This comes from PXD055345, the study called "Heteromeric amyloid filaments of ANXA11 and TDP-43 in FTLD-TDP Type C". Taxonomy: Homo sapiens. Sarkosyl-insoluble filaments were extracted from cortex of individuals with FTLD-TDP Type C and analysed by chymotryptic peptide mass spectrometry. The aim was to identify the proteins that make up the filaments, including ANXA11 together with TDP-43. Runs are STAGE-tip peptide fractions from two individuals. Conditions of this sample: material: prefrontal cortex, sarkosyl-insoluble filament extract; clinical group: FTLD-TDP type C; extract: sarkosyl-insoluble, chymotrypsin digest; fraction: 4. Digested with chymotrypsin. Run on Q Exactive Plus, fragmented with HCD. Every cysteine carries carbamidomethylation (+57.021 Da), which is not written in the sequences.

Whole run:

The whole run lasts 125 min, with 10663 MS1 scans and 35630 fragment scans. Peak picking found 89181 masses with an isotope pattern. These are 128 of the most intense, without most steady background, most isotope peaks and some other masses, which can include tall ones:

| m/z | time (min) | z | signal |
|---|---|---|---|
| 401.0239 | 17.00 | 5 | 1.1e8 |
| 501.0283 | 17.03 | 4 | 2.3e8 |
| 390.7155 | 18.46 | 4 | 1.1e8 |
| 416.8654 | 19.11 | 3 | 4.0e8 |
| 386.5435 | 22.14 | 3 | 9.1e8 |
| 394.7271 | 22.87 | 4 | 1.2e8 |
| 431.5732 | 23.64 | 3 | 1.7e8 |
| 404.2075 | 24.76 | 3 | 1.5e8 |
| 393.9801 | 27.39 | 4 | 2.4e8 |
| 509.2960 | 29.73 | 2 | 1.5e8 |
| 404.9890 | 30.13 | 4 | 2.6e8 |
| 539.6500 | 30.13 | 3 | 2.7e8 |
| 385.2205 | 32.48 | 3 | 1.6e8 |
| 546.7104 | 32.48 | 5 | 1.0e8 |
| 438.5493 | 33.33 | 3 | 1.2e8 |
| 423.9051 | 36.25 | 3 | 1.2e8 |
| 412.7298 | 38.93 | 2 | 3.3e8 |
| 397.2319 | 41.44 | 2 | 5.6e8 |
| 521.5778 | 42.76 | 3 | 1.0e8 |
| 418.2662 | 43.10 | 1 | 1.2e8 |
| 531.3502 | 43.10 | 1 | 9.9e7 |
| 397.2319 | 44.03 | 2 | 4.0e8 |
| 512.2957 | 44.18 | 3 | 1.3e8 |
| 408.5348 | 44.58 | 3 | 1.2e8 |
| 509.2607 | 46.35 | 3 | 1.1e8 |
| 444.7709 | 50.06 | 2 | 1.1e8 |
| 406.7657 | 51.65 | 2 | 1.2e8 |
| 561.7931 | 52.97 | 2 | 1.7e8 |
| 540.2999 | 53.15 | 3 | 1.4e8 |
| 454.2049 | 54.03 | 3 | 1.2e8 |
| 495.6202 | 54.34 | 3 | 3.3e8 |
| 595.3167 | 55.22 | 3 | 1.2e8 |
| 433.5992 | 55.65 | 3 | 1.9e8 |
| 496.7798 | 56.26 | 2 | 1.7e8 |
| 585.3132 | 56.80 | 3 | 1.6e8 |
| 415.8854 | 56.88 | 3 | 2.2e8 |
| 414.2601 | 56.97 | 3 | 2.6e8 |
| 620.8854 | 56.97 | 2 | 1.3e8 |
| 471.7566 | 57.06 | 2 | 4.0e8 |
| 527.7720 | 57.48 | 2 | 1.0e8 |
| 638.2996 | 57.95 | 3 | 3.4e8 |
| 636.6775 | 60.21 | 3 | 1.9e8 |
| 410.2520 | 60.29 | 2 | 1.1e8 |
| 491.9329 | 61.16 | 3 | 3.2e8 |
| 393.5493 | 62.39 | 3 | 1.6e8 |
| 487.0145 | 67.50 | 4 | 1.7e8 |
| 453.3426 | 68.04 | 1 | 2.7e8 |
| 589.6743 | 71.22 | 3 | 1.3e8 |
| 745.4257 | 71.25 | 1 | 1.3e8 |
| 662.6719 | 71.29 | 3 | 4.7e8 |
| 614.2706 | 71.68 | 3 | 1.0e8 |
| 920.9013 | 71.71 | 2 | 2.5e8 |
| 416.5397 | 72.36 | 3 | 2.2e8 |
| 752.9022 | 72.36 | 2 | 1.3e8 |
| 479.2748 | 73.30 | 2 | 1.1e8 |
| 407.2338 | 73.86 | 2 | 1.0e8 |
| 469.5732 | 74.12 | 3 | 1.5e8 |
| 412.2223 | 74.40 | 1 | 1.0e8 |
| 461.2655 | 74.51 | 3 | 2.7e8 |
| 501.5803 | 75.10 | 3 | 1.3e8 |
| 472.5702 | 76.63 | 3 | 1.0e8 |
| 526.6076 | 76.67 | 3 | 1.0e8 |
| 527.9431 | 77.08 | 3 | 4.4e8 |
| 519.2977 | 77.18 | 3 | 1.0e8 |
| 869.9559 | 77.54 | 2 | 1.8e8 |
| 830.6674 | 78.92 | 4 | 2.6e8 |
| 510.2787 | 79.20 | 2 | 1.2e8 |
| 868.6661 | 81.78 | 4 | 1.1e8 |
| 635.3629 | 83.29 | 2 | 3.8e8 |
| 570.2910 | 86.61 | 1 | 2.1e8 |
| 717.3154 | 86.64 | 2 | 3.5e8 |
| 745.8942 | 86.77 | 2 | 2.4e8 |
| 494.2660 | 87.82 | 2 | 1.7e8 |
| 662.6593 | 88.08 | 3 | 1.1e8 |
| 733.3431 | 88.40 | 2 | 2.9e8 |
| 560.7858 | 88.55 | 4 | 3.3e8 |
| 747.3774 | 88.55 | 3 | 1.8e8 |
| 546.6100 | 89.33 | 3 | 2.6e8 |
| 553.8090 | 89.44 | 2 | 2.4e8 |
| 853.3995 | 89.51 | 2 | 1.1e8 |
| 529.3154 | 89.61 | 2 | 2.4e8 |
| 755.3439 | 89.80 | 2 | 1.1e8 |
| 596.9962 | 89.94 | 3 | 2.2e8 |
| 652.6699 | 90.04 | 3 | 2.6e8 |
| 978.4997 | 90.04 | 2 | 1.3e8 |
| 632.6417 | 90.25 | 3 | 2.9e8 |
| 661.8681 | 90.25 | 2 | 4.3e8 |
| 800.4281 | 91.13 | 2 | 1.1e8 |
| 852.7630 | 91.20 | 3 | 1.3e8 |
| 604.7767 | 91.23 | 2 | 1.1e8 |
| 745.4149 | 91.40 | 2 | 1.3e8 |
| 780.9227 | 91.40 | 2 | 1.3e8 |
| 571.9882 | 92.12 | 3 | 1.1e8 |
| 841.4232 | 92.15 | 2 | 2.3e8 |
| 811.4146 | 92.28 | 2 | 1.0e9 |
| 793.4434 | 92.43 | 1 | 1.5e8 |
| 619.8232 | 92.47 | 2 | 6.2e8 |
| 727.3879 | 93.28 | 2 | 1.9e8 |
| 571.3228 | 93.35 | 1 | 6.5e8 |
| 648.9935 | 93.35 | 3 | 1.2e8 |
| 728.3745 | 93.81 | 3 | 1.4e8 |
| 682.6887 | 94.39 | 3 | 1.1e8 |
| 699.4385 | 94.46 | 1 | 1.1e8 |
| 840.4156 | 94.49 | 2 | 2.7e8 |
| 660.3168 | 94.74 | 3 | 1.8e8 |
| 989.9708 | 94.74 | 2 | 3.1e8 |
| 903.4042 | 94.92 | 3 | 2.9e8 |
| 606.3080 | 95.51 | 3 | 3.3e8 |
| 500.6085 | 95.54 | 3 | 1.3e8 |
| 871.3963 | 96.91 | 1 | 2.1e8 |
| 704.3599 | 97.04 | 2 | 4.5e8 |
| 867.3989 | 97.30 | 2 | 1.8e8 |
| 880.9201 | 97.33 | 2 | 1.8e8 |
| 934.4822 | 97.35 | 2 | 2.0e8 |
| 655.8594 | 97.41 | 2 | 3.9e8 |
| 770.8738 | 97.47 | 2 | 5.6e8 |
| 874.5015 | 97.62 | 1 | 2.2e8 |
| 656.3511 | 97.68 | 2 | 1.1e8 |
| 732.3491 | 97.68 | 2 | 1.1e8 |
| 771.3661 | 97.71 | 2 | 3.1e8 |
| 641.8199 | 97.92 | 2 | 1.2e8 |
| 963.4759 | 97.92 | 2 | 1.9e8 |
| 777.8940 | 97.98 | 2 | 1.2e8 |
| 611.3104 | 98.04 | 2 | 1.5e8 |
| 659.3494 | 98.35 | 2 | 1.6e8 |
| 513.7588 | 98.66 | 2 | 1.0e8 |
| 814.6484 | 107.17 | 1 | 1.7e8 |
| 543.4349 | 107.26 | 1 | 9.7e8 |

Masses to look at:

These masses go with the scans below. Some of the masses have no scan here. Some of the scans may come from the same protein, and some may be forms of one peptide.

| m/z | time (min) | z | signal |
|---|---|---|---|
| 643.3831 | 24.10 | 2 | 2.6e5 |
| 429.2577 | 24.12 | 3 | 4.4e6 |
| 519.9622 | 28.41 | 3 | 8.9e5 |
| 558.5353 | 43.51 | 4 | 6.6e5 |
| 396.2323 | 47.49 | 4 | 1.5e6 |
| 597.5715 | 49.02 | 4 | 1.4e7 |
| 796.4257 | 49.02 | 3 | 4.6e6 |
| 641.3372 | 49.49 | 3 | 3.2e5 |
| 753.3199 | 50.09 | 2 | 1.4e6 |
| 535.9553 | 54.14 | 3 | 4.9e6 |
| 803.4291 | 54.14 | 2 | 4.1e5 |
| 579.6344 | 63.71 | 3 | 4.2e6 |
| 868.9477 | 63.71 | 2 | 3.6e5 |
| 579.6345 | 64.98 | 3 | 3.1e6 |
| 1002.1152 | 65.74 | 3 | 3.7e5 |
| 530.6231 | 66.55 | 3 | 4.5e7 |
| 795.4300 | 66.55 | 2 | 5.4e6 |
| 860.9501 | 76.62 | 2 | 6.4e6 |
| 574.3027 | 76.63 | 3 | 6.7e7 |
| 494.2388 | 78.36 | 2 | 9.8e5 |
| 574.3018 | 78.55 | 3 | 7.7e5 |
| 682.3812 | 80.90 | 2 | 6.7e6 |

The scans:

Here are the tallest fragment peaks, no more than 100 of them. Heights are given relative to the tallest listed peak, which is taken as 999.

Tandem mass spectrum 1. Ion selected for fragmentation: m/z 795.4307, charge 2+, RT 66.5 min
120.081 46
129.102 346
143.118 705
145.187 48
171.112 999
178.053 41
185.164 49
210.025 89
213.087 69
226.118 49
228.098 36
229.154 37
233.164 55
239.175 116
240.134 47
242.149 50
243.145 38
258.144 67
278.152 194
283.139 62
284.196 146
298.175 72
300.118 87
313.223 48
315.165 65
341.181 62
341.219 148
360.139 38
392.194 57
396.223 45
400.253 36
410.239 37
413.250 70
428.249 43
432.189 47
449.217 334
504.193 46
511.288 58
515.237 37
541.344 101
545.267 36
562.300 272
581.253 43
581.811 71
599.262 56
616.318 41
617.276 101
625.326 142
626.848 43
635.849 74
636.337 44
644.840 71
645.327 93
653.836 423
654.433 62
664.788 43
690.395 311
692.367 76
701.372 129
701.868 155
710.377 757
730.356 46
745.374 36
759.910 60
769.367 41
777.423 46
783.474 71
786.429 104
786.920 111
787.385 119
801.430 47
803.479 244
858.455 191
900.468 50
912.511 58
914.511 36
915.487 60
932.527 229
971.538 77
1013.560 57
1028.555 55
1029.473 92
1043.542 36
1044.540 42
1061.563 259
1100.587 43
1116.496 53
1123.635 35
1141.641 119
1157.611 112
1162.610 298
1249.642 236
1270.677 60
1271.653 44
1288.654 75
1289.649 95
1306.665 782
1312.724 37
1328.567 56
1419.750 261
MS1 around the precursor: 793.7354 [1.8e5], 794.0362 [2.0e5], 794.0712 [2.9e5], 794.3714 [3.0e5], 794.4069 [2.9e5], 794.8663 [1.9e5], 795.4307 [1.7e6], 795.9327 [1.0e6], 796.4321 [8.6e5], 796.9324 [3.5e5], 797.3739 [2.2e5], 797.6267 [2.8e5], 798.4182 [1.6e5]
Explained peaks: 143.12 is a(2); 171.11 is b(2); 240.13 is int IGS-H2O; 243.15 is int NK; 258.14 is int IGS; 278.15 is y(2); 284.20 is b(3); 313.22 is a(4); 341.22 is b(4); 360.14 is int TEE; 392.19 is y(3); 400.25 is a(5); 410.24 is b(5)-H2O; 413.25 is int KIGN; 428.25 is b(5); 432.19 is y(4)-NH3; 449.22 is y(4); 511.29 is b(6)-H2O; 562.30 is y(5); 581.81 is y(10)++; 616.32 is y(11)-H2O++; 625.33 is y(11)++; 645.33 is y(12)-NH3++; 653.84 is y(12)++; 690.40 is y(6); 701.37 is y(13)-H2O++; 701.87 is y(13)-NH3++; 710.38 is y(13)++; 759.91 is y(14)++; 769.37 is b(8)-H2O; 786.43 is p-H2O++; 786.92 is p-NH3++; 787.39 is b(8); 803.48 is y(7); 900.47 is b(9); 914.51 is y(8)-H2O; 915.49 is y(8)-NH3; 932.53 is y(8); 1028.56 is b(10); 1044.54 is y(9)-NH3; 1061.56 is y(9); 1123.64 is b(11)-H2O; 1141.64 is b(11); 1162.61 is y(10); 1249.64 is y(11); 1288.65 is y(12)-H2O; 1289.65 is y(12)-NH3; 1306.67 is y(12); 1419.75 is y(13)
Candidate: AVIGSTEELKIGNKM [0.99]

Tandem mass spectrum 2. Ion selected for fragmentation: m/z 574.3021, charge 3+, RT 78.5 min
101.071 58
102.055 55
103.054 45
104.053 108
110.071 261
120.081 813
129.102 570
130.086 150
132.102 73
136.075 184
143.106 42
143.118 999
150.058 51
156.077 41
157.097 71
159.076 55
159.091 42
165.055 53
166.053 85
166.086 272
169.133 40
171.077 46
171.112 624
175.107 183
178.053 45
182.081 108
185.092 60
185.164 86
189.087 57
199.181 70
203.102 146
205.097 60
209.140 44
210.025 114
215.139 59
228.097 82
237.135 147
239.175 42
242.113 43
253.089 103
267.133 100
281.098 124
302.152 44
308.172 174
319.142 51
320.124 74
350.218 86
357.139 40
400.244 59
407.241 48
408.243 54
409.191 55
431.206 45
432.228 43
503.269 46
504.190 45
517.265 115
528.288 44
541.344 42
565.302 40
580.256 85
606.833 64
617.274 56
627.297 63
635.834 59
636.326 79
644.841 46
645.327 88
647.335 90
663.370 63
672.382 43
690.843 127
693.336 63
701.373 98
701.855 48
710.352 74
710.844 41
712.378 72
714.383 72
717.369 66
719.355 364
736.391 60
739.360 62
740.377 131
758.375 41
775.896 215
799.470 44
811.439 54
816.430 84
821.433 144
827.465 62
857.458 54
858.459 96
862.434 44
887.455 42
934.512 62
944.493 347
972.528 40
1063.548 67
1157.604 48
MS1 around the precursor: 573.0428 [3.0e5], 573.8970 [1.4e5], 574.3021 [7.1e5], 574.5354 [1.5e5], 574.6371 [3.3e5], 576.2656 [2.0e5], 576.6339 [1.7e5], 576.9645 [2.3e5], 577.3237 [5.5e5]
Relative to scan 1, the neutral mass is about 131.04 Da heavier. The peaks in common include scan 1's b(2). Moved by the same mass: that scan's y(2) to 409.19 (y(3) here), y(4) to 580.26 (y(5) here), y(5) to 693.34 (y(6) here), y(6) to 821.43 (y(7) here), y(7) to 934.51 (y(8) here).
Explained peaks: 102.06 is imm(E); 104.05 is imm(M); 143.12 is a(2); 150.06 is y(1); 171.11 is b(2); 205.10 is y(3)++; 281.10 is y(2); 409.19 is y(3); 431.21 is int GNKM; 580.26 is y(5); 647.34 is y(11)++; 690.84 is y(12)++; 693.34 is y(6); 710.35 is y(13)-H2O++; 710.84 is y(13)-NH3++; 719.36 is y(13)++; 775.90 is y(14)++; 816.43 is y(15)-H2O++; 821.43 is y(7); 934.51 is y(8); 1063.55 is y(9)
Candidate: AVIGSTEELKIGNKMM [0.99]

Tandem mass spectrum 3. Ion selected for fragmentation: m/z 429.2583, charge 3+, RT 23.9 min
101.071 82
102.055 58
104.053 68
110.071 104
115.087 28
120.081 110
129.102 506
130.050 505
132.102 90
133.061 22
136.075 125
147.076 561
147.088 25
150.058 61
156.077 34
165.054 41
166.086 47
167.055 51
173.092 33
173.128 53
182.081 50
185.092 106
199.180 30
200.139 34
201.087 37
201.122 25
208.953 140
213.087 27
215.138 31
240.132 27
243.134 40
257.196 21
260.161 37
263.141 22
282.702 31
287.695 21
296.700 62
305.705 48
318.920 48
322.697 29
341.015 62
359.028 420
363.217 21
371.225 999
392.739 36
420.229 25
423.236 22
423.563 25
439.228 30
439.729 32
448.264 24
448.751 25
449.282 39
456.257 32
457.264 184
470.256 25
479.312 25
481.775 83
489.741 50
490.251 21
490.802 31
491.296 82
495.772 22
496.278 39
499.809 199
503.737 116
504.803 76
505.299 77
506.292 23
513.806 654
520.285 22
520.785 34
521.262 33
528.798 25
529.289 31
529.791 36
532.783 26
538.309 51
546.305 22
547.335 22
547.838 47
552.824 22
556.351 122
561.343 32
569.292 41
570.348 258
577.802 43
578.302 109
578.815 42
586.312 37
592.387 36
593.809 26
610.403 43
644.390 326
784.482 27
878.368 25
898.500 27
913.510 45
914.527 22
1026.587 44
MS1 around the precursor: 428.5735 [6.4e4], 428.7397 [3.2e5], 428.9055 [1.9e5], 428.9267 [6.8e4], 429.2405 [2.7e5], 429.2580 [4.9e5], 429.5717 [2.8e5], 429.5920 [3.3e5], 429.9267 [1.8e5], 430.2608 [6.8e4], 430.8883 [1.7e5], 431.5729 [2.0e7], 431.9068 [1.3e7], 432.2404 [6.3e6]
Explained peaks: 101.07 is imm(Q); 102.06 is imm(E); 120.08 is b(2)-H2O++; 130.05 is y(1)-NH3; 147.08 is y(1); 240.13 is b(2)-NH3; 243.13 is y(2)-NH3; 260.16 is y(2); 392.74 is b(7)++; 448.26 is b(8)-H2O++; 448.75 is b(8)-NH3++; 457.26 is b(8)++; 504.80 is b(9)-H2O++; 513.81 is b(9)++; 561.34 is b(10)-H2O++; 570.35 is b(10)++; 784.48 is b(7)
Candidate: KQRKTAAELLQ [0.90]

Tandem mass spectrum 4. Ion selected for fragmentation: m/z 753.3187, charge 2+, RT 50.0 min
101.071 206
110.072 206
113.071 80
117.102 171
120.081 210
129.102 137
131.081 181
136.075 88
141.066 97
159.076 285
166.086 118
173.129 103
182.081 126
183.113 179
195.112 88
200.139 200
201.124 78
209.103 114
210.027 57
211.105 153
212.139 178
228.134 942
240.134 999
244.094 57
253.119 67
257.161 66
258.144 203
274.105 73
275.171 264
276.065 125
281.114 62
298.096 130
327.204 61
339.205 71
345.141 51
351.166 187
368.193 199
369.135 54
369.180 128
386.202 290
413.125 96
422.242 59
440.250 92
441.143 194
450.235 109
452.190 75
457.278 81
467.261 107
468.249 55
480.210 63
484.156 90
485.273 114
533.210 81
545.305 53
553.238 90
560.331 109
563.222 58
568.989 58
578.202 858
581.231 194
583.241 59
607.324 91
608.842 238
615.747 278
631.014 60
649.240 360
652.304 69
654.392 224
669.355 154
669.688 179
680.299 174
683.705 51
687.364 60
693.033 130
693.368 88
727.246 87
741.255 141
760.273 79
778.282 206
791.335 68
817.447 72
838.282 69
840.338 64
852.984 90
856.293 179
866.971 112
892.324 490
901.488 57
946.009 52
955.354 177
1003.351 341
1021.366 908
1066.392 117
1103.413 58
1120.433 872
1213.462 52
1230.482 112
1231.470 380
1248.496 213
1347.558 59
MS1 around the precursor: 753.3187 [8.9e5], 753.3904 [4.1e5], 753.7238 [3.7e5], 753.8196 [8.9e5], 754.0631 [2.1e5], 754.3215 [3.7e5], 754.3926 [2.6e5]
Explained peaks: 101.07 is imm(Q); 110.07 is imm(H); 120.08 is imm(F); 131.08 is a(2); 141.07 is b(2)-H2O; 159.08 is b(2); 166.09 is y(1); 173.13 is int TV-CO; 183.11 is int TV-H2O; 200.14 is int VQ-CO; 201.12 is int TV; 209.10 is int AH; 228.13 is int VQ; 240.13 is b(3)-H2O; 244.09 is int EN; 258.14 is b(3); 276.07 is int CD; 281.11 is y(2); 298.10 is int HC; 327.20 is int VQV; 368.19 is b(4)-H2O; 369.14 is int AHC; 369.18 is b(4)-NH3; 386.20 is b(4); 413.13 is int HCD; 441.14 is y(3); 452.19 is int NEAH; 457.28 is a(5); 467.26 is b(5)-H2O; 468.25 is b(5)-NH3; 485.27 is b(5); 578.20 is y(4); 615.75 is y(10)-H2O++; 649.24 is y(5); 760.27 is y(6)-H2O; 778.28 is y(6); 892.32 is y(7); 1003.35 is y(8)-H2O; 1021.37 is y(8); 1103.41 is y(9)-NH3; 1120.43 is y(9); 1230.48 is y(10)-H2O; 1231.47 is y(10)-NH3; 1248.50 is y(10); 1347.56 is y(11)
Candidate: GTVQVENEAHCDF [0.99]

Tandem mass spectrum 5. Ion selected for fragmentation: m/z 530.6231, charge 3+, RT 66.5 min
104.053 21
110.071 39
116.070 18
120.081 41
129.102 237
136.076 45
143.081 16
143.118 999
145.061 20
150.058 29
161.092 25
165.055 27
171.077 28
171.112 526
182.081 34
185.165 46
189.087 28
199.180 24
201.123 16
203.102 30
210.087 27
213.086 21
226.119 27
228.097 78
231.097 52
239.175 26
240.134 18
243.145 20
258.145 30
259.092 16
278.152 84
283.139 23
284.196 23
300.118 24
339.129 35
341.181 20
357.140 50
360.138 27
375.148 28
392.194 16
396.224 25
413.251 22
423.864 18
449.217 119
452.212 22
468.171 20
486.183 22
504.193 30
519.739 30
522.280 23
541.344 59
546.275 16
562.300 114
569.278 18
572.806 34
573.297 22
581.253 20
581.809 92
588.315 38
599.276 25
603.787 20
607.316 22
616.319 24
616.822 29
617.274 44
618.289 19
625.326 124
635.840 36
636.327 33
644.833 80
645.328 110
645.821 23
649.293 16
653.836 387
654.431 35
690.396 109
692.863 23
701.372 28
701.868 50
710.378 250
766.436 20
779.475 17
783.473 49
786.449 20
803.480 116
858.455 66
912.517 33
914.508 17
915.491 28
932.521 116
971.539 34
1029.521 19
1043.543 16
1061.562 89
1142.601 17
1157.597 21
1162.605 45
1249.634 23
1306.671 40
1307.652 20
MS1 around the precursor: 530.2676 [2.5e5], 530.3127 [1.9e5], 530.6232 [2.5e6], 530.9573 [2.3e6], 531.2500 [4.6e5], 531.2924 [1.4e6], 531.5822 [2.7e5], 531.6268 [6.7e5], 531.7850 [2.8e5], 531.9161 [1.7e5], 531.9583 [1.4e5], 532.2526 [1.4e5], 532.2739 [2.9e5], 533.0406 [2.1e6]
The same neutral mass as scan 1, in a different charge state and at about the same time. Recurring here: that scan's y(9), y(10), y(10)++, y(11), y(11)++, y(12), y(12)++ and y(13)++.
Explained peaks: 104.05 is imm(M); 143.12 is a(2); 145.06 is int GS; 150.06 is y(1); 161.09 is int ST-CO; 171.08 is int ST-H2O; 171.11 is b(2); 189.09 is int ST; 203.10 is int TE-CO; 213.09 is int TE-H2O; 231.10 is int TE; 240.13 is int IGS-H2O; 243.15 is int NK; 258.15 is int IGS; 259.09 is int EE; 278.15 is y(2); 284.20 is b(3); 360.14 is int TEE; 375.15 is int GSTE; 392.19 is y(3); 413.25 is int KIGN; 449.22 is y(4); 522.28 is y(9)-H2O++; 562.30 is y(5); 572.81 is y(10)-H2O++; 573.30 is y(10)-NH3++; 581.81 is y(10)++; 616.32 is y(11)-H2O++; 616.82 is y(11)-H2O++ isotope; 625.33 is y(11)++; 644.83 is y(12)-H2O++; 645.33 is y(12)-NH3++; 653.84 is y(12)++; 690.40 is y(6); 701.37 is y(13)-H2O++; 701.87 is y(13)-NH3++; 710.38 is y(13)++; 786.45 is y(7)-NH3; 803.48 is y(7); 914.51 is y(8)-H2O; 915.49 is y(8)-NH3; 932.52 is y(8); 1043.54 is y(9)-H2O; 1061.56 is y(9); 1162.61 is y(10); 1249.63 is y(11); 1306.67 is y(12)
Candidate: AVIGSTEELKIGNKM [0.99]

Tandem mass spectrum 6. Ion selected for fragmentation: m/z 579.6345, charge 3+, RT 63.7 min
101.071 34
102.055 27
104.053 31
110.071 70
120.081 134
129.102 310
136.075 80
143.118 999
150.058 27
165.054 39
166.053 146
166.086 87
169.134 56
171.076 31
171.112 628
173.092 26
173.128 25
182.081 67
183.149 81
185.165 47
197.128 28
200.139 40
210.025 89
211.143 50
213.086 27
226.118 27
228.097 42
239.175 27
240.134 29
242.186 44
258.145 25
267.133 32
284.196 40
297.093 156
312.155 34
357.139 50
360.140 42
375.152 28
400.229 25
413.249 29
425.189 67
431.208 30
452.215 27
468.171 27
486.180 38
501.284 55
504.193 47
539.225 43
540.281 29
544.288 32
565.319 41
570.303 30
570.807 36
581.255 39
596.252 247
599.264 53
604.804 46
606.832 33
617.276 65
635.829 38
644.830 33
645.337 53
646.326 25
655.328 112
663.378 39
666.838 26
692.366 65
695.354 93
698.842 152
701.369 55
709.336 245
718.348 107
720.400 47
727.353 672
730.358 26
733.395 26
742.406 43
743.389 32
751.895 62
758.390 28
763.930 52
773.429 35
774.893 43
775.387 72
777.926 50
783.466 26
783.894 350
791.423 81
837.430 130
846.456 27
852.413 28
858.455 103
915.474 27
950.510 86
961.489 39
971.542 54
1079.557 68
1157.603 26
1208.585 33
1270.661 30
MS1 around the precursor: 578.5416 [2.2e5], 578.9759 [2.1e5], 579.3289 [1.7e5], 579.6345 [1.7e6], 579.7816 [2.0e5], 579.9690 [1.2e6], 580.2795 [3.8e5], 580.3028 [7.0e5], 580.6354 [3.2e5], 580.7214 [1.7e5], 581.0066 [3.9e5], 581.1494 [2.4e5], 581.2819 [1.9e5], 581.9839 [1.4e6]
Against scan 2, the neutral mass is about 16.00 Da heavier. Recurring here: that scan's b(2). Moved by the same mass: that scan's y(1) to 166.05, y(2) to 297.09, y(3) to 425.19, y(5) to 596.25, y(6) to 709.34.
Explained peaks: 102.06 is imm(E); 104.05 is imm(M); 143.12 is a(2); 166.05 is y(1); 171.11 is b(2); 240.13 is int IGS-H2O; 242.19 is int LK; 258.15 is int IGS; 284.20 is b(3); 297.09 is y(2); 360.14 is int TEE; 375.15 is int GSTE; 413.25 is int KIGN; 425.19 is y(3); 431.21 is int GNKM; 539.23 is y(4); 540.28 is y(9)++; 596.25 is y(5); 604.80 is y(10)++; 645.34 is y(6)-CH4SO; 646.33 is y(11)-H2O++; 655.33 is y(11)++; 666.84 is y(12)-CH4SO++; 695.35 is y(13)-CH4SO++; 698.84 is y(12)++; 709.34 is y(6); 718.35 is y(13)-H2O++; 727.35 is y(13)++; 751.90 is y(14)-CH4SO++; 773.43 is y(7)-CH4SO; 774.89 is y(14)-H2O++; 775.39 is y(14)-NH3++; 783.89 is y(14)++; 837.43 is y(7); 950.51 is y(8); 1079.56 is y(9)
Candidate: AVIGSTEELKIGNKMM[Oxidation] [0.90]; AVIGSTEELKIGNKM[Oxidation]M [0.10]

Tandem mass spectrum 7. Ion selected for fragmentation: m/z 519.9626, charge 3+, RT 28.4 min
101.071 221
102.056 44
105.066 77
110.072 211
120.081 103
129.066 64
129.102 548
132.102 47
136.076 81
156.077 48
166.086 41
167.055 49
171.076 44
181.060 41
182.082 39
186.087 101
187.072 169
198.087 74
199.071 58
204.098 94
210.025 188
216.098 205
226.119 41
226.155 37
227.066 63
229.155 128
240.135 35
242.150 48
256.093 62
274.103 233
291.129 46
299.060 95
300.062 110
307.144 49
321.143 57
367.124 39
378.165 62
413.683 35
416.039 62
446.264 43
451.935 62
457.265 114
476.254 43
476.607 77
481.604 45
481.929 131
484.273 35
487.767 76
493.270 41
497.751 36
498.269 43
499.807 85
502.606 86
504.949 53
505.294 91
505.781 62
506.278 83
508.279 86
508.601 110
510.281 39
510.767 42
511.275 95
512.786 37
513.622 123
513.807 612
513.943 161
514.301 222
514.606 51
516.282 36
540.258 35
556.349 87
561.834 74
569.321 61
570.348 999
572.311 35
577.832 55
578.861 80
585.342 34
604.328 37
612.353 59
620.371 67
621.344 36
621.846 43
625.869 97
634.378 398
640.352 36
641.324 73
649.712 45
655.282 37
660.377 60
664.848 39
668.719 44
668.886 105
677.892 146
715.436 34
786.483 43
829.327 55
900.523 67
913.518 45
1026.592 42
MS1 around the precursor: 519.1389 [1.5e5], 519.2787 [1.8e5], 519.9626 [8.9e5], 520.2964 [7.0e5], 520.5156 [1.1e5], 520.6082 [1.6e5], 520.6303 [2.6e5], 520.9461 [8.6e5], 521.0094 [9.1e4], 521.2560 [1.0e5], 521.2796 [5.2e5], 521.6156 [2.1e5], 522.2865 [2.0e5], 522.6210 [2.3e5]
Relative to scan 3, this peptide measures about 272.11 Da heavier. Shared peaks include that scan's b(8)++, b(9)++ and b(10)++.
Explained peaks: 101.07 is imm(Q); 102.06 is imm(E); 120.08 is b(2)-H2O++; 186.09 is y(2)-H2O; 187.07 is y(2)-NH3; 204.10 is y(2); 240.14 is b(2)-NH3; 274.10 is y(3)-NH3; 291.13 is y(3); 457.27 is b(8)++; 484.27 is int ELLQ; 505.29 is b(9)-NH3++; 513.81 is b(9)++; 561.83 is b(10)-NH3++; 570.35 is b(10)++; 625.87 is b(11)-NH3++; 634.38 is b(11)++; 668.89 is b(12)-H2O++; 677.89 is b(12)++; 913.52 is b(8)
Candidate: KQRKTAAELLQSQG [0.90]

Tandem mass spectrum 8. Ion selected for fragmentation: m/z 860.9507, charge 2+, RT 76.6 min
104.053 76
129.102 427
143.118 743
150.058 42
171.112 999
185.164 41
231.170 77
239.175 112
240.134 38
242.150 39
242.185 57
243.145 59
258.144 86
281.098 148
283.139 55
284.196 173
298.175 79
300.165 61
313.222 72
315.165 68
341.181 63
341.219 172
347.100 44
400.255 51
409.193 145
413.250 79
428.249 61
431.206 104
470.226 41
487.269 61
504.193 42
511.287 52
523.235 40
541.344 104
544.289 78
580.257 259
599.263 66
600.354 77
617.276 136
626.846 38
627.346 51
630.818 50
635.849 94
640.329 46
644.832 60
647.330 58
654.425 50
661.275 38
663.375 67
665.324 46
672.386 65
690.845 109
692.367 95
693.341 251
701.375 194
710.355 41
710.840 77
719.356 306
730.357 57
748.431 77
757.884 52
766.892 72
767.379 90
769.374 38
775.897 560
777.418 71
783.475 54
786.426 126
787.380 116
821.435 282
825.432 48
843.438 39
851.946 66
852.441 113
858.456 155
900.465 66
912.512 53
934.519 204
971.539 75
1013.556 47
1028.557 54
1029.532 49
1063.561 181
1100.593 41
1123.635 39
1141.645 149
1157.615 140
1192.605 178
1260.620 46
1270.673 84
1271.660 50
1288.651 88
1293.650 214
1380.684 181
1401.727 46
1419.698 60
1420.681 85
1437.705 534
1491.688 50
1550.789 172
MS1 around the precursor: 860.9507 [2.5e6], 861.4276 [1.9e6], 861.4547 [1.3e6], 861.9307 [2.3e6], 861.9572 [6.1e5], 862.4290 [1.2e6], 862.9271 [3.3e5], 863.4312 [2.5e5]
Same neutral mass as scan 2, at another charge, but 2 min earlier. The peaks in common include that scan's y(6), y(7), y(8), y(9), y(11)++, y(12)++, y(13)++ and y(14)++.
Explained peaks: 104.05 is imm(M); 143.12 is a(2); 150.06 is y(1); 171.11 is b(2); 240.13 is int IGS-H2O; 242.19 is int LK; 243.15 is int NK; 258.14 is int IGS; 281.10 is y(2); 284.20 is b(3); 300.17 is int GNK; 313.22 is a(4); 341.22 is b(4); 400.26 is a(5); 409.19 is y(3); 413.25 is int KIGN; 428.25 is b(5); 431.21 is int GNKM; 511.29 is b(6)-H2O; 523.24 is y(4); 580.26 is y(5); 640.33 is b(7)-H2O; 647.33 is y(11)++; 690.85 is y(12)++; 693.34 is y(6); 710.36 is y(13)-H2O++; 710.84 is y(13)-NH3++; 719.36 is y(13)++; 766.89 is y(14)-H2O++; 767.38 is y(14)-NH3++; 769.37 is b(8)-H2O; 775.90 is y(14)++; 777.42 is b(15)-H2O++; 786.43 is b(15)++; 787.38 is b(8); 821.44 is y(7); 825.43 is y(15)++; 851.95 is p-H2O++; 852.44 is p-NH3++; 900.47 is b(9); 934.52 is y(8); 1028.56 is b(10); 1063.56 is y(9); 1123.64 is b(11)-H2O; 1141.65 is b(11); 1192.61 is y(10); 1293.65 is y(11); 1380.68 is y(12); 1419.70 is y(13)-H2O; 1420.68 is y(13)-NH3; 1437.71 is y(13); 1550.79 is y(14)
Candidate: AVIGSTEELKIGNKMM [0.99]

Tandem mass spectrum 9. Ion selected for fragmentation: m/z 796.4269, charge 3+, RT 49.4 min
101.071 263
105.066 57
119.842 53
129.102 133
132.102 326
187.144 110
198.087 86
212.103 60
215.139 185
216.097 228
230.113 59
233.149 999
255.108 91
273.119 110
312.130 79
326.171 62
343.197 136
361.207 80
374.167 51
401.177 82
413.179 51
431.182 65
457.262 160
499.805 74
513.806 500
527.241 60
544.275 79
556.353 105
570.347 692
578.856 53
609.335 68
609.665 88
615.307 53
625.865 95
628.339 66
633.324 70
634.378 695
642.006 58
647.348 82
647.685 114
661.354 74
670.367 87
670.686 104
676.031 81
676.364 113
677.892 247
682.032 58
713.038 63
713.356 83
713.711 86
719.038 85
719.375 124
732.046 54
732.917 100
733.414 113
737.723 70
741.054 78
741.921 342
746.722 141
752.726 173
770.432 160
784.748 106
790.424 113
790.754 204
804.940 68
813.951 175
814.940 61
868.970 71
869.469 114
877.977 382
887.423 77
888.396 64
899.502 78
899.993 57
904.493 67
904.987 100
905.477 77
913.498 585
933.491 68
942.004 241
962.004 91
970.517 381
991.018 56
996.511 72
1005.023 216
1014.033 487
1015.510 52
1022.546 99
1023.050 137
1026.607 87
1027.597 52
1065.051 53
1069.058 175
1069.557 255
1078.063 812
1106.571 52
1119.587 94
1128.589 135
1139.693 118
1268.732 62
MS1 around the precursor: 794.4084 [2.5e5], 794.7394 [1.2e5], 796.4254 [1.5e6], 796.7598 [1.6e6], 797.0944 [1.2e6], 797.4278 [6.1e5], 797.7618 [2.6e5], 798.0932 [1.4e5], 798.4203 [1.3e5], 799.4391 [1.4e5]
Against scan 7, the neutral mass is about 829.39 Da heavier. Shared peaks include that scan's b(8)++, b(9)++, b(10)++, b(11)++ and b(12)++.
Explained peaks: 101.07 is imm(Q); 132.10 is y(1); 198.09 is int QS-H2O; 212.10 is int QT-H2O; 215.14 is y(2)-H2O; 216.10 is int QS; 230.11 is int QT; 233.15 is y(2); 255.11 is int SQG-H2O; 273.12 is int SQG; 343.20 is y(3)-H2O; 361.21 is y(3); 374.17 is int GSQT; 401.18 is int QSQG; 457.26 is b(8)++; 513.81 is b(9)++; 544.28 is y(6)-H2O; 570.35 is b(10)++; 615.31 is y(7)-H2O; 625.87 is b(11)-NH3++; 633.32 is y(7); 634.38 is b(11)++; 677.89 is b(12)++; 732.92 is b(13)-H2O++; 733.41 is b(13)-NH3++; 741.92 is b(13)++; 770.43 is b(14)++; 790.42 is p-H2O+++; 790.75 is p-NH3+++; 804.94 is b(15)-H2O++; 813.95 is b(15)++; 868.97 is b(16)-H2O++; 869.47 is b(16)-NH3++; 877.98 is b(16)++; 887.42 is y(10)-H2O; 888.40 is y(10)-NH3; 904.49 is b(17)-H2O++; 904.99 is b(17)-NH3++; 913.50 is b(17)++; 933.49 is b(18)-NH3++; 942.00 is b(18)++; 962.00 is b(19)-NH3++; 970.52 is b(19)++; 1005.02 is b(20)-H2O++; 1014.03 is b(20)++; 1026.61 is b(9); 1069.06 is b(21)-H2O++; 1069.56 is b(21)-NH3++; 1078.06 is b(21)++; 1119.59 is b(22)-H2O++; 1128.59 is b(22)++; 1139.69 is b(10)
Candidate: KQRKTAAELLQSQGSQAGGSQTL [0.99]

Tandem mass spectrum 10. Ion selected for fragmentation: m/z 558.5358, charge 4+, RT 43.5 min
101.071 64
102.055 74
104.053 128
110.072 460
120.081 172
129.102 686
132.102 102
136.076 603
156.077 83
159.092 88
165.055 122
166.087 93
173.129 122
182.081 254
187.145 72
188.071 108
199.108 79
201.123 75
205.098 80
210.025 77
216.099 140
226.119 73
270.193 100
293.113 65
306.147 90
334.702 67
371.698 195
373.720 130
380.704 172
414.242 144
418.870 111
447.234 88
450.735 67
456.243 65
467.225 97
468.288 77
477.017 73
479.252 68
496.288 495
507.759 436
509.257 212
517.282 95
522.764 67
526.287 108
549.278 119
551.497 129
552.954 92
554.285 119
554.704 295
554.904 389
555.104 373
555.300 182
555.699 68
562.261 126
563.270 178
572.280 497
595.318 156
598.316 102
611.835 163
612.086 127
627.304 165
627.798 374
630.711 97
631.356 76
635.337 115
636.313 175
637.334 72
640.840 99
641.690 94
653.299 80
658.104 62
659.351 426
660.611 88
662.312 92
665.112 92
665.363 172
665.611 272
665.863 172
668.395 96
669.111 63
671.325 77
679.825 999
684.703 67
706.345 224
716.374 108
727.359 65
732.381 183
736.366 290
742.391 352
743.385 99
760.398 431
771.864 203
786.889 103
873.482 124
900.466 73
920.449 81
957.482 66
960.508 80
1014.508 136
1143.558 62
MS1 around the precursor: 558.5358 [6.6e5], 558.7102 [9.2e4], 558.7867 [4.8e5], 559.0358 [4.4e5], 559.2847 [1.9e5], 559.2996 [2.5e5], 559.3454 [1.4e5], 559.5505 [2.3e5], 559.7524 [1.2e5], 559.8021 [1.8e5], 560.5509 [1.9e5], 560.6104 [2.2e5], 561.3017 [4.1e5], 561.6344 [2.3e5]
Explained peaks: 101.07 is imm(Q); 102.06 is imm(E); 110.07 is imm(H); 136.08 is imm(Y); 173.13 is int LS-CO; 182.08 is y(1); 199.11 is y(4)+++; 201.12 is int LS; 216.10 is int SQ; 226.12 is int GPA; 270.19 is b(2); 293.11 is y(2)-H2O; 371.70 is b(6)-H2O++; 380.70 is b(6)++; 414.24 is int KRE; 450.74 is y(7)++; 467.23 is y(3); 479.25 is y(8)++; 496.29 is b(4); 507.76 is y(9)++; 554.29 is p-NH3++++; 563.27 is y(10)-H2O++; 572.28 is y(10)++; 595.32 is y(4); 627.30 is y(11)-H2O++; 627.80 is y(11)-NH3++; 631.36 is a(5); 636.31 is y(11)++; 659.35 is b(5); 679.83 is y(12)++; 706.35 is b(13)-NH3++; 727.36 is y(13)-H2O++; 732.38 is y(5); 736.37 is y(13)++; 742.39 is b(6)-H2O; 760.40 is b(6); 786.89 is y(14)++; 873.48 is b(7); 900.47 is y(7); 957.48 is y(8); 960.51 is b(8); 1014.51 is y(9); 1143.56 is y(10)
Candidate: RLPEYTLSQEGGPAHKREY [0.99]

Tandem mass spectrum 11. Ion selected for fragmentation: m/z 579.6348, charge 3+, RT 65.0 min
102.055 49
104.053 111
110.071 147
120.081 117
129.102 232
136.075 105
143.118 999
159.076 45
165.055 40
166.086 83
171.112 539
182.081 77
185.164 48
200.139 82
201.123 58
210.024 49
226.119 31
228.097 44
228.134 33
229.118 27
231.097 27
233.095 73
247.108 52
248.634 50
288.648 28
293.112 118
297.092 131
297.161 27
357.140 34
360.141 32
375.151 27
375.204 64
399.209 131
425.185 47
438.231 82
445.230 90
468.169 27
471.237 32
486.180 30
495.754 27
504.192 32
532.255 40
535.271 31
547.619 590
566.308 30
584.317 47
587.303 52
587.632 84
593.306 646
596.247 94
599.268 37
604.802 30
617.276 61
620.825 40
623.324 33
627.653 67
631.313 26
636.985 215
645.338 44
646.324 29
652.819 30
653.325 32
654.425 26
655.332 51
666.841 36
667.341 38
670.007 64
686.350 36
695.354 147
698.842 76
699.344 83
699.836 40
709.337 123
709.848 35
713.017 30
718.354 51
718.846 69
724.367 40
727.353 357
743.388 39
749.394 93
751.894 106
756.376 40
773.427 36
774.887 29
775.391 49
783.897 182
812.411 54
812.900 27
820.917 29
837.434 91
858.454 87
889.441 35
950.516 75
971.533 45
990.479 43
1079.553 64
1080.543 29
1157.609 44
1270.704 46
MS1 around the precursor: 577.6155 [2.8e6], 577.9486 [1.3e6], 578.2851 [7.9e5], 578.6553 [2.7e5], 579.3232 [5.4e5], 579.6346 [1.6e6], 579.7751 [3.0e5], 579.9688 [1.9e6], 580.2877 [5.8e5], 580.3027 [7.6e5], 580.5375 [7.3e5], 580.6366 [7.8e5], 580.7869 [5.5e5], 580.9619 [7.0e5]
Same precursor as scan 6. A modification may sit on another residue here, which would move the fragments between the two sites. Recurring here: that scan's y(7), y(8), y(9), y(10)++, y(11)++, y(12)++, y(13)++ and y(14)++.
Explained peaks: 102.06 is imm(E); 104.05 is imm(M); 143.12 is a(2); 171.11 is b(2); 233.10 is y(2)-CH4SO; 297.09 is y(2); 360.14 is int TEE; 375.15 is int GSTE; 425.19 is y(3); 532.26 is y(5)-CH4SO; 596.25 is y(5); 604.80 is y(10)++; 623.32 is y(11)-CH4SO++; 645.34 is y(6)-CH4SO; 646.32 is y(11)-H2O++; 655.33 is y(11)++; 666.84 is y(12)-CH4SO++; 667.34 is y(12)-CH4SO++ isotope; 695.35 is y(13)-CH4SO++; 698.84 is y(12)++; 699.34 is y(12)++ isotope; 709.34 is y(6); 718.35 is y(13)-H2O++; 718.85 is y(13)-NH3++; 727.35 is y(13)++; 751.89 is y(14)-CH4SO++; 773.43 is y(7)-CH4SO; 774.89 is y(14)-H2O++; 775.39 is y(14)-NH3++; 783.90 is y(14)++; 837.43 is y(7); 950.52 is y(8); 1079.55 is y(9)
Candidate: AVIGSTEELKIGNKM[Oxidation]M [0.80]; AVIGSTEELKIGNKMM[Oxidation] [0.15]

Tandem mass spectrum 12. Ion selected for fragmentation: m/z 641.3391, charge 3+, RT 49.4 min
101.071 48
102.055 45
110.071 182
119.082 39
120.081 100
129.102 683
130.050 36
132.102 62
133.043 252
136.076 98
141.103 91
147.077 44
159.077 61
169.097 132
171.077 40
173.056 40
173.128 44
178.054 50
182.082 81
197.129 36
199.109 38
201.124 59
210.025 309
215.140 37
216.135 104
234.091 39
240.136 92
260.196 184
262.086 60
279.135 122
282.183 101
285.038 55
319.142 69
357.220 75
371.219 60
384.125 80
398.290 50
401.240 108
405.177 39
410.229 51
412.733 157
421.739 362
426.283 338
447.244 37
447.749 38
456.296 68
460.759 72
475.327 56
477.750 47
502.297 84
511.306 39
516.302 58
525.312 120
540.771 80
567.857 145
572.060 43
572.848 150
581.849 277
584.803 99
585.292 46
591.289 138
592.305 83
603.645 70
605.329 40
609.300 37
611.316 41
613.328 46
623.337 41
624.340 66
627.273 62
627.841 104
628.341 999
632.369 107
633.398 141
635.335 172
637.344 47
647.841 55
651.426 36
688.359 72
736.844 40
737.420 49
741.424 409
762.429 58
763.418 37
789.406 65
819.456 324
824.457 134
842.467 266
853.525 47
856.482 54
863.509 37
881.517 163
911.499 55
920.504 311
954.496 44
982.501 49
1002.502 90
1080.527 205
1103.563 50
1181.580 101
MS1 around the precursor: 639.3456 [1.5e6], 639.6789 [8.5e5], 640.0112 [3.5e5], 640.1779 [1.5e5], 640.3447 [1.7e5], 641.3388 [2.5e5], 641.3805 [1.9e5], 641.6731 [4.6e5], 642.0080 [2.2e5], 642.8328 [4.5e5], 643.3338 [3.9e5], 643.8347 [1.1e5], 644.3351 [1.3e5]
Explained peaks: 102.06 is imm(E); 120.08 is b(2)-NH3++; 132.10 is y(1); 133.04 is imm(C(cam)); 159.08 is int TG; 173.06 is int GD; 173.13 is int VT-CO; 197.13 is int IT-H2O; 201.12 is int VT; 215.14 is int IT; 216.14 is int SK; 234.09 is int TC-CO; 260.20 is y(2); 262.09 is int TC; 357.22 is b(3); 371.22 is b(7)++; 410.23 is y(8)++; 412.73 is b(8)-H2O++; 421.74 is b(8)++; 456.30 is b(4); 460.76 is y(9)++; 475.33 is y(4); 540.77 is y(10)++; 591.29 is y(11)++; 611.32 is b(6)-NH3; 628.34 is b(6); 633.40 is y(6); 635.34 is p-H2O+++; 647.84 is y(12)++; 741.42 is b(7); 762.43 is y(7); 819.46 is y(8); 824.46 is b(8)-H2O; 842.47 is b(8); 920.50 is y(9); 1002.50 is b(9); 1080.53 is y(10); 1103.56 is b(10); 1181.58 is y(11)
Candidate: RVTVGDITCTGEGTSKKL [0.99]

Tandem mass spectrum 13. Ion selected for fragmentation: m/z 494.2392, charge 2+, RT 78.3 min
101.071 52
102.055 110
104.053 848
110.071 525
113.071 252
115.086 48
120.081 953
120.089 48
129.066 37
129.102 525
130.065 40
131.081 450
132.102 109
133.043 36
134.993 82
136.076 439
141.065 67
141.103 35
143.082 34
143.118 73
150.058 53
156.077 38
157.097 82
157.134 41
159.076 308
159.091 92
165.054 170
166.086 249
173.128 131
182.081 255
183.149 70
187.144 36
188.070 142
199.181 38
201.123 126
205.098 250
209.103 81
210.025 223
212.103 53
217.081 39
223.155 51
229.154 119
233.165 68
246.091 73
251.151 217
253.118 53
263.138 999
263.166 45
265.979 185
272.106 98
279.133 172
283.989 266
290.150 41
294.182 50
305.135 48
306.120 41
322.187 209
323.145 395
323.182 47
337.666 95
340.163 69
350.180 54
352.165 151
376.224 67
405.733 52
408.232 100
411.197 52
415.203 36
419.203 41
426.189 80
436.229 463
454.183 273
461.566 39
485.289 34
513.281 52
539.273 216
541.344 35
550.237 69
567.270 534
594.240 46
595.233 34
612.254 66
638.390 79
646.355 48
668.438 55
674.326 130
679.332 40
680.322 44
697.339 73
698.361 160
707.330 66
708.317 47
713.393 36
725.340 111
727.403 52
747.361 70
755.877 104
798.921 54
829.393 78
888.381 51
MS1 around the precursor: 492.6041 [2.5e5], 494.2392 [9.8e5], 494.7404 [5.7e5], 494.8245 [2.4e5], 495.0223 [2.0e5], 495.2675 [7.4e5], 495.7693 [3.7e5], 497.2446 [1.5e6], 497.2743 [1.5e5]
Explained peaks: 104.05 is imm(M); 110.07 is imm(H); 120.08 is imm(F); 131.08 is a(2); 141.07 is b(2)-H2O; 159.08 is b(2); 166.09 is y(1); 263.14 is y(2); 272.11 is b(3)-H2O; 322.19 is int AHL; 323.15 is int NAH; 376.22 is y(3); 415.20 is y(7)++; 436.23 is int NAHL; 454.18 is int MNAH; 513.28 is y(4); 594.24 is b(6)-H2O; 595.23 is b(6)-NH3; 612.25 is b(6); 697.34 is a(7); 698.36 is y(6); 707.33 is b(7)-H2O; 708.32 is b(7)-NH3; 725.34 is b(7); 829.39 is y(7)
Candidate: GTMNAHLPF [0.99]

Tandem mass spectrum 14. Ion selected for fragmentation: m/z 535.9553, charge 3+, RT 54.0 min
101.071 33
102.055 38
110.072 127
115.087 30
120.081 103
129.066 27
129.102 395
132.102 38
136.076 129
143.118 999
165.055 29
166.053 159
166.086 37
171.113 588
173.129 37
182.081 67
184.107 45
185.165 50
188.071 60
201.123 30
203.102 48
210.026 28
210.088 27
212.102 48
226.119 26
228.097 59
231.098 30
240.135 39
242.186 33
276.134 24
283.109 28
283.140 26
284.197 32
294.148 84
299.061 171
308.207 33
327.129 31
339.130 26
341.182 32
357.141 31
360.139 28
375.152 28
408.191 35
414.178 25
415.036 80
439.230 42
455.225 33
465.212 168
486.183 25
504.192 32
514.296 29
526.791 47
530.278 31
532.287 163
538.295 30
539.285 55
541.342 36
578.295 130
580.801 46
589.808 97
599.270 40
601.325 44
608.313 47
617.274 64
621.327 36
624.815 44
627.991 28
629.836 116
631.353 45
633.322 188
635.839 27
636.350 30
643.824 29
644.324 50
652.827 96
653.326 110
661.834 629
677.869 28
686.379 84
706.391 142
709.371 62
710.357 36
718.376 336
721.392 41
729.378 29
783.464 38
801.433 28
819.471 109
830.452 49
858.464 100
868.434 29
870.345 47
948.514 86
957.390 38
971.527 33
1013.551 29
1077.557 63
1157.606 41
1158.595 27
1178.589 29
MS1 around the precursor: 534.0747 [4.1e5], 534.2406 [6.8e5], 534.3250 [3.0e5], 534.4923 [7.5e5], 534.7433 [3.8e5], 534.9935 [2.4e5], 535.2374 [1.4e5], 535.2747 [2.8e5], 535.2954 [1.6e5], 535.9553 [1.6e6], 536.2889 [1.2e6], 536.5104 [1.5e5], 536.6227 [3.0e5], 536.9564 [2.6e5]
Relative to scan 5, the neutral mass is about 16.00 Da heavier. Recurring here: that scan's b(2) and b(3). Shifted by that mass: scan 5's y(1) to 166.05, y(2) to 294.15, y(3) to 408.19, y(4) to 465.21, y(5) to 578.30.
Explained peaks: 102.06 is imm(E); 143.12 is a(2); 166.05 is y(1); 171.11 is b(2); 203.10 is int TE-CO; 231.10 is int TE; 242.19 is int LK; 284.20 is b(3); 294.15 is y(2); 360.14 is int TEE; 375.15 is int GSTE; 408.19 is y(3); 465.21 is y(4); 514.30 is y(5)-CH4SO; 530.28 is p-NH3+++; 539.29 is y(9)++; 578.30 is y(5); 580.80 is y(10)-H2O++; 589.81 is y(10)++; 601.33 is y(11)-CH4SO++; 624.82 is y(11)-NH3++; 629.84 is y(12)-CH4SO++; 633.32 is y(11)++; 652.83 is y(12)-H2O++; 653.33 is y(12)-NH3++; 661.83 is y(12)++; 686.38 is y(13)-CH4SO++; 706.39 is y(6); 709.37 is y(13)-H2O++; 718.38 is y(13)++; 819.47 is y(7); 948.51 is y(8); 1077.56 is y(9)
Candidate: AVIGSTEELKIGNKM[Oxidation] [0.99]

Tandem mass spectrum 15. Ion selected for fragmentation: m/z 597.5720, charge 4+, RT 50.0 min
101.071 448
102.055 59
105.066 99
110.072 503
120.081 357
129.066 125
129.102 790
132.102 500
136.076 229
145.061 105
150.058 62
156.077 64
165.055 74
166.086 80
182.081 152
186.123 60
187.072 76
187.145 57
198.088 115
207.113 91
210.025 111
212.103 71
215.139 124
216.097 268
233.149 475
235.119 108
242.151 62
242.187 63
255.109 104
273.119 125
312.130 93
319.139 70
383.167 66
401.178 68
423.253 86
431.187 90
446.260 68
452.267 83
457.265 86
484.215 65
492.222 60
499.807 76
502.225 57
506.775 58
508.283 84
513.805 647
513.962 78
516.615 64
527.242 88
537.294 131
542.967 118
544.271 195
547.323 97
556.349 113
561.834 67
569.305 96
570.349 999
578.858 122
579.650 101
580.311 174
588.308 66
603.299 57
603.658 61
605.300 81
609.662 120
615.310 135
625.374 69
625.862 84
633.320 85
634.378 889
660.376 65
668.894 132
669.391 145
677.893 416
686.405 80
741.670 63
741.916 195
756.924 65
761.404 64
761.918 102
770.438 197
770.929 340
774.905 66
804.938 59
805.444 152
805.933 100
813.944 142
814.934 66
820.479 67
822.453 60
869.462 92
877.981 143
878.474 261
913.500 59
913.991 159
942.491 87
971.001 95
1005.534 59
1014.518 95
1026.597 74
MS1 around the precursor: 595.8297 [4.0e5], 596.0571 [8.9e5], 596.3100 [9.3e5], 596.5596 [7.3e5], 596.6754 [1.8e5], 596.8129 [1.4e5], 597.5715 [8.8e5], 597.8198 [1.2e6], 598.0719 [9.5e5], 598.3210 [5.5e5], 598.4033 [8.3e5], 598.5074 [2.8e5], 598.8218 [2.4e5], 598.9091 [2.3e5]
The same neutral mass as scan 9, at another charge. Recurring here: that scan's b(13)++, b(14)++, b(15)++, b(16)++, b(17)++, y(1), y(2) and y(7).
Explained peaks: 101.07 is imm(Q); 102.06 is imm(E); 120.08 is b(2)-H2O++; 129.07 is int AG; 132.10 is y(1); 145.06 is int GS; 198.09 is int QS-H2O; 215.14 is y(2)-H2O; 216.10 is int QS; 233.15 is y(2); 242.15 is int LQ; 255.11 is int SQG-H2O; 273.12 is int SQG; 401.18 is int QSQG; 423.25 is b(11)+++; 452.27 is b(12)+++; 457.27 is b(8)++; 513.81 is b(9)++; 513.96 is b(14)+++; 542.97 is b(15)+++; 544.27 is y(6)-H2O; 561.83 is b(10)-NH3++; 570.35 is b(10)++; 615.31 is y(7)-H2O; 625.37 is b(5)-NH3; 625.86 is b(11)-NH3++; 633.32 is y(7); 634.38 is b(11)++; 668.89 is b(12)-H2O++; 669.39 is b(12)-H2O++ isotope; 677.89 is b(12)++; 741.92 is b(13)++; 761.92 is b(14)-NH3++; 770.44 is b(14)++; 804.94 is b(15)-H2O++; 805.44 is b(15)-NH3++; 813.94 is b(15)++; 869.46 is b(16)-NH3++; 877.98 is b(16)++; 913.50 is b(17)++; 1005.53 is b(20)-NH3++; 1026.60 is b(9)
Candidate: KQRKTAAELLQSQGSQAGGSQTL [0.99]

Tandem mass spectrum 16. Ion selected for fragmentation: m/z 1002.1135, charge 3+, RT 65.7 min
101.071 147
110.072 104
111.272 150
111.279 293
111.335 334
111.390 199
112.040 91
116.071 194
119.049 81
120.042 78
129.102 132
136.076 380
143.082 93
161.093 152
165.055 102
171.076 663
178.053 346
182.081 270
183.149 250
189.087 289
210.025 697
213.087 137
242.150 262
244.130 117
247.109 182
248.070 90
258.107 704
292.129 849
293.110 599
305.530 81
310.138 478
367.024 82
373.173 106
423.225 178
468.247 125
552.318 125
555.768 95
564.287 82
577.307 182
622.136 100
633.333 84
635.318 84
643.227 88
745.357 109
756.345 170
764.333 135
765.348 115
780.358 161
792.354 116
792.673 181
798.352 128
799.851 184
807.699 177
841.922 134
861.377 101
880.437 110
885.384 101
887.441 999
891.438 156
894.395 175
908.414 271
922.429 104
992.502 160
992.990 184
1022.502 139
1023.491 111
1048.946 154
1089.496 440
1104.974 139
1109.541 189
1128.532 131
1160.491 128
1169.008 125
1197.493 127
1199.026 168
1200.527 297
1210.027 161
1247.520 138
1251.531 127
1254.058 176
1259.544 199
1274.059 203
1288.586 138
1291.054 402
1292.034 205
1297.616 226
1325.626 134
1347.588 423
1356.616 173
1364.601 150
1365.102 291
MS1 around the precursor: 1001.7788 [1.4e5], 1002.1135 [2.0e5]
Explained peaks: 101.07 is imm(Q); 110.07 is imm(H); 136.08 is imm(Y); 161.09 is a(2); 171.08 is b(2)-H2O; 182.08 is y(1); 189.09 is b(2); 258.11 is b(3)-H2O; 292.13 is y(2)-H2O; 293.11 is y(2)-NH3; 310.14 is y(2); 373.17 is b(4); 423.23 is y(3); 468.25 is b(5)-H2O; 745.36 is y(6); 792.35 is b(16)-H2O++; 885.38 is b(18)-NH3++; 887.44 is y(8); 1089.50 is y(10); 1200.53 is y(11)-NH3; 1259.54 is y(24)++; 1288.59 is y(12); 1291.05 is b(26)++; 1297.62 is b(13); 1347.59 is b(27)++; 1364.60 is y(26)++; 1365.10 is y(26)++ isotope
Candidate: STSPITVCHGSGISCGNAQSDAAHNALQY with an M+1 precursor [0.90]

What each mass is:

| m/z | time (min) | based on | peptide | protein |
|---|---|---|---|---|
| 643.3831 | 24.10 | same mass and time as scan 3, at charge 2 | KQRKTAAELLQ | SEPTIN6 |
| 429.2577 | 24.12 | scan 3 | KQRKTAAELLQ | SEPTIN6 |
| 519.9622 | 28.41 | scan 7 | KQRKTAAELLQSQG | SEPTIN6 |
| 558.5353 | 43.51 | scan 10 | RLPEYTLSQEGGPAHKREY | PRKRA |
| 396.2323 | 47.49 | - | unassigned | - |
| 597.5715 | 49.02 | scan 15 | KQRKTAAELLQSQGSQAGGSQTL | SEPTIN6 |
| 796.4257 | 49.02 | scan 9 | KQRKTAAELLQSQGSQAGGSQTL | SEPTIN6 |
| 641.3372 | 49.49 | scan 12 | RVTVGDITCTGEGTSKKL | PRKRA |
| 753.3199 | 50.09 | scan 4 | GTVQVENEAHCDF | SEPTIN6 |
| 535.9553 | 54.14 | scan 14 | AVIGSTEELKIGNKM[Oxidation] | SEPTIN6 |
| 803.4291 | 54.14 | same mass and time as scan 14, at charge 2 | AVIGSTEELKIGNKM[Oxidation] | SEPTIN6 |
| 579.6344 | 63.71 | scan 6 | AVIGSTEELKIGNKMM[Oxidation] (site uncertain) | SEPTIN6 |
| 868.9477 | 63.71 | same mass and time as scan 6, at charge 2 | AVIGSTEELKIGNKMM[Oxidation] (site uncertain) | SEPTIN6 |
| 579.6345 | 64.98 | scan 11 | AVIGSTEELKIGNKM[Oxidation]M (site uncertain) | SEPTIN6 |
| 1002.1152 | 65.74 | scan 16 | STSPITVCHGSGISCGNAQSDAAHNALQY with an M+1 precursor | PRKRA |
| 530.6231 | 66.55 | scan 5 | AVIGSTEELKIGNKM | SEPTIN6 |
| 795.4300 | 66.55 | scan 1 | AVIGSTEELKIGNKM | SEPTIN6 |
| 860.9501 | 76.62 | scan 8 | AVIGSTEELKIGNKMM | SEPTIN6 |
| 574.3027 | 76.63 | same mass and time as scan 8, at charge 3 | AVIGSTEELKIGNKMM | SEPTIN6 |
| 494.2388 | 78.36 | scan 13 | GTMNAHLPF | SEPTIN6 |
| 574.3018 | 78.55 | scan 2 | AVIGSTEELKIGNKMM | SEPTIN6 |
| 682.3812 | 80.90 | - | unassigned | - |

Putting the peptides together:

- Scans 1, 2, 3, 4, 5, 6, 7, 8, 9, 11, 13, 14 and 15: 7 peptides of Septin-6 (SEPTIN6, Q14141). These scans cover residues 227-251, 259-271 and 397-419 of its 434 residues.
- Scans 10, 12 and 16: 3 peptides of Interferon-inducible double-stranded RNA-dependent protein kinase activator A (PRKRA, O75569). These scans cover residues 69-86, 141-159 and 277-305 of its 313 residues.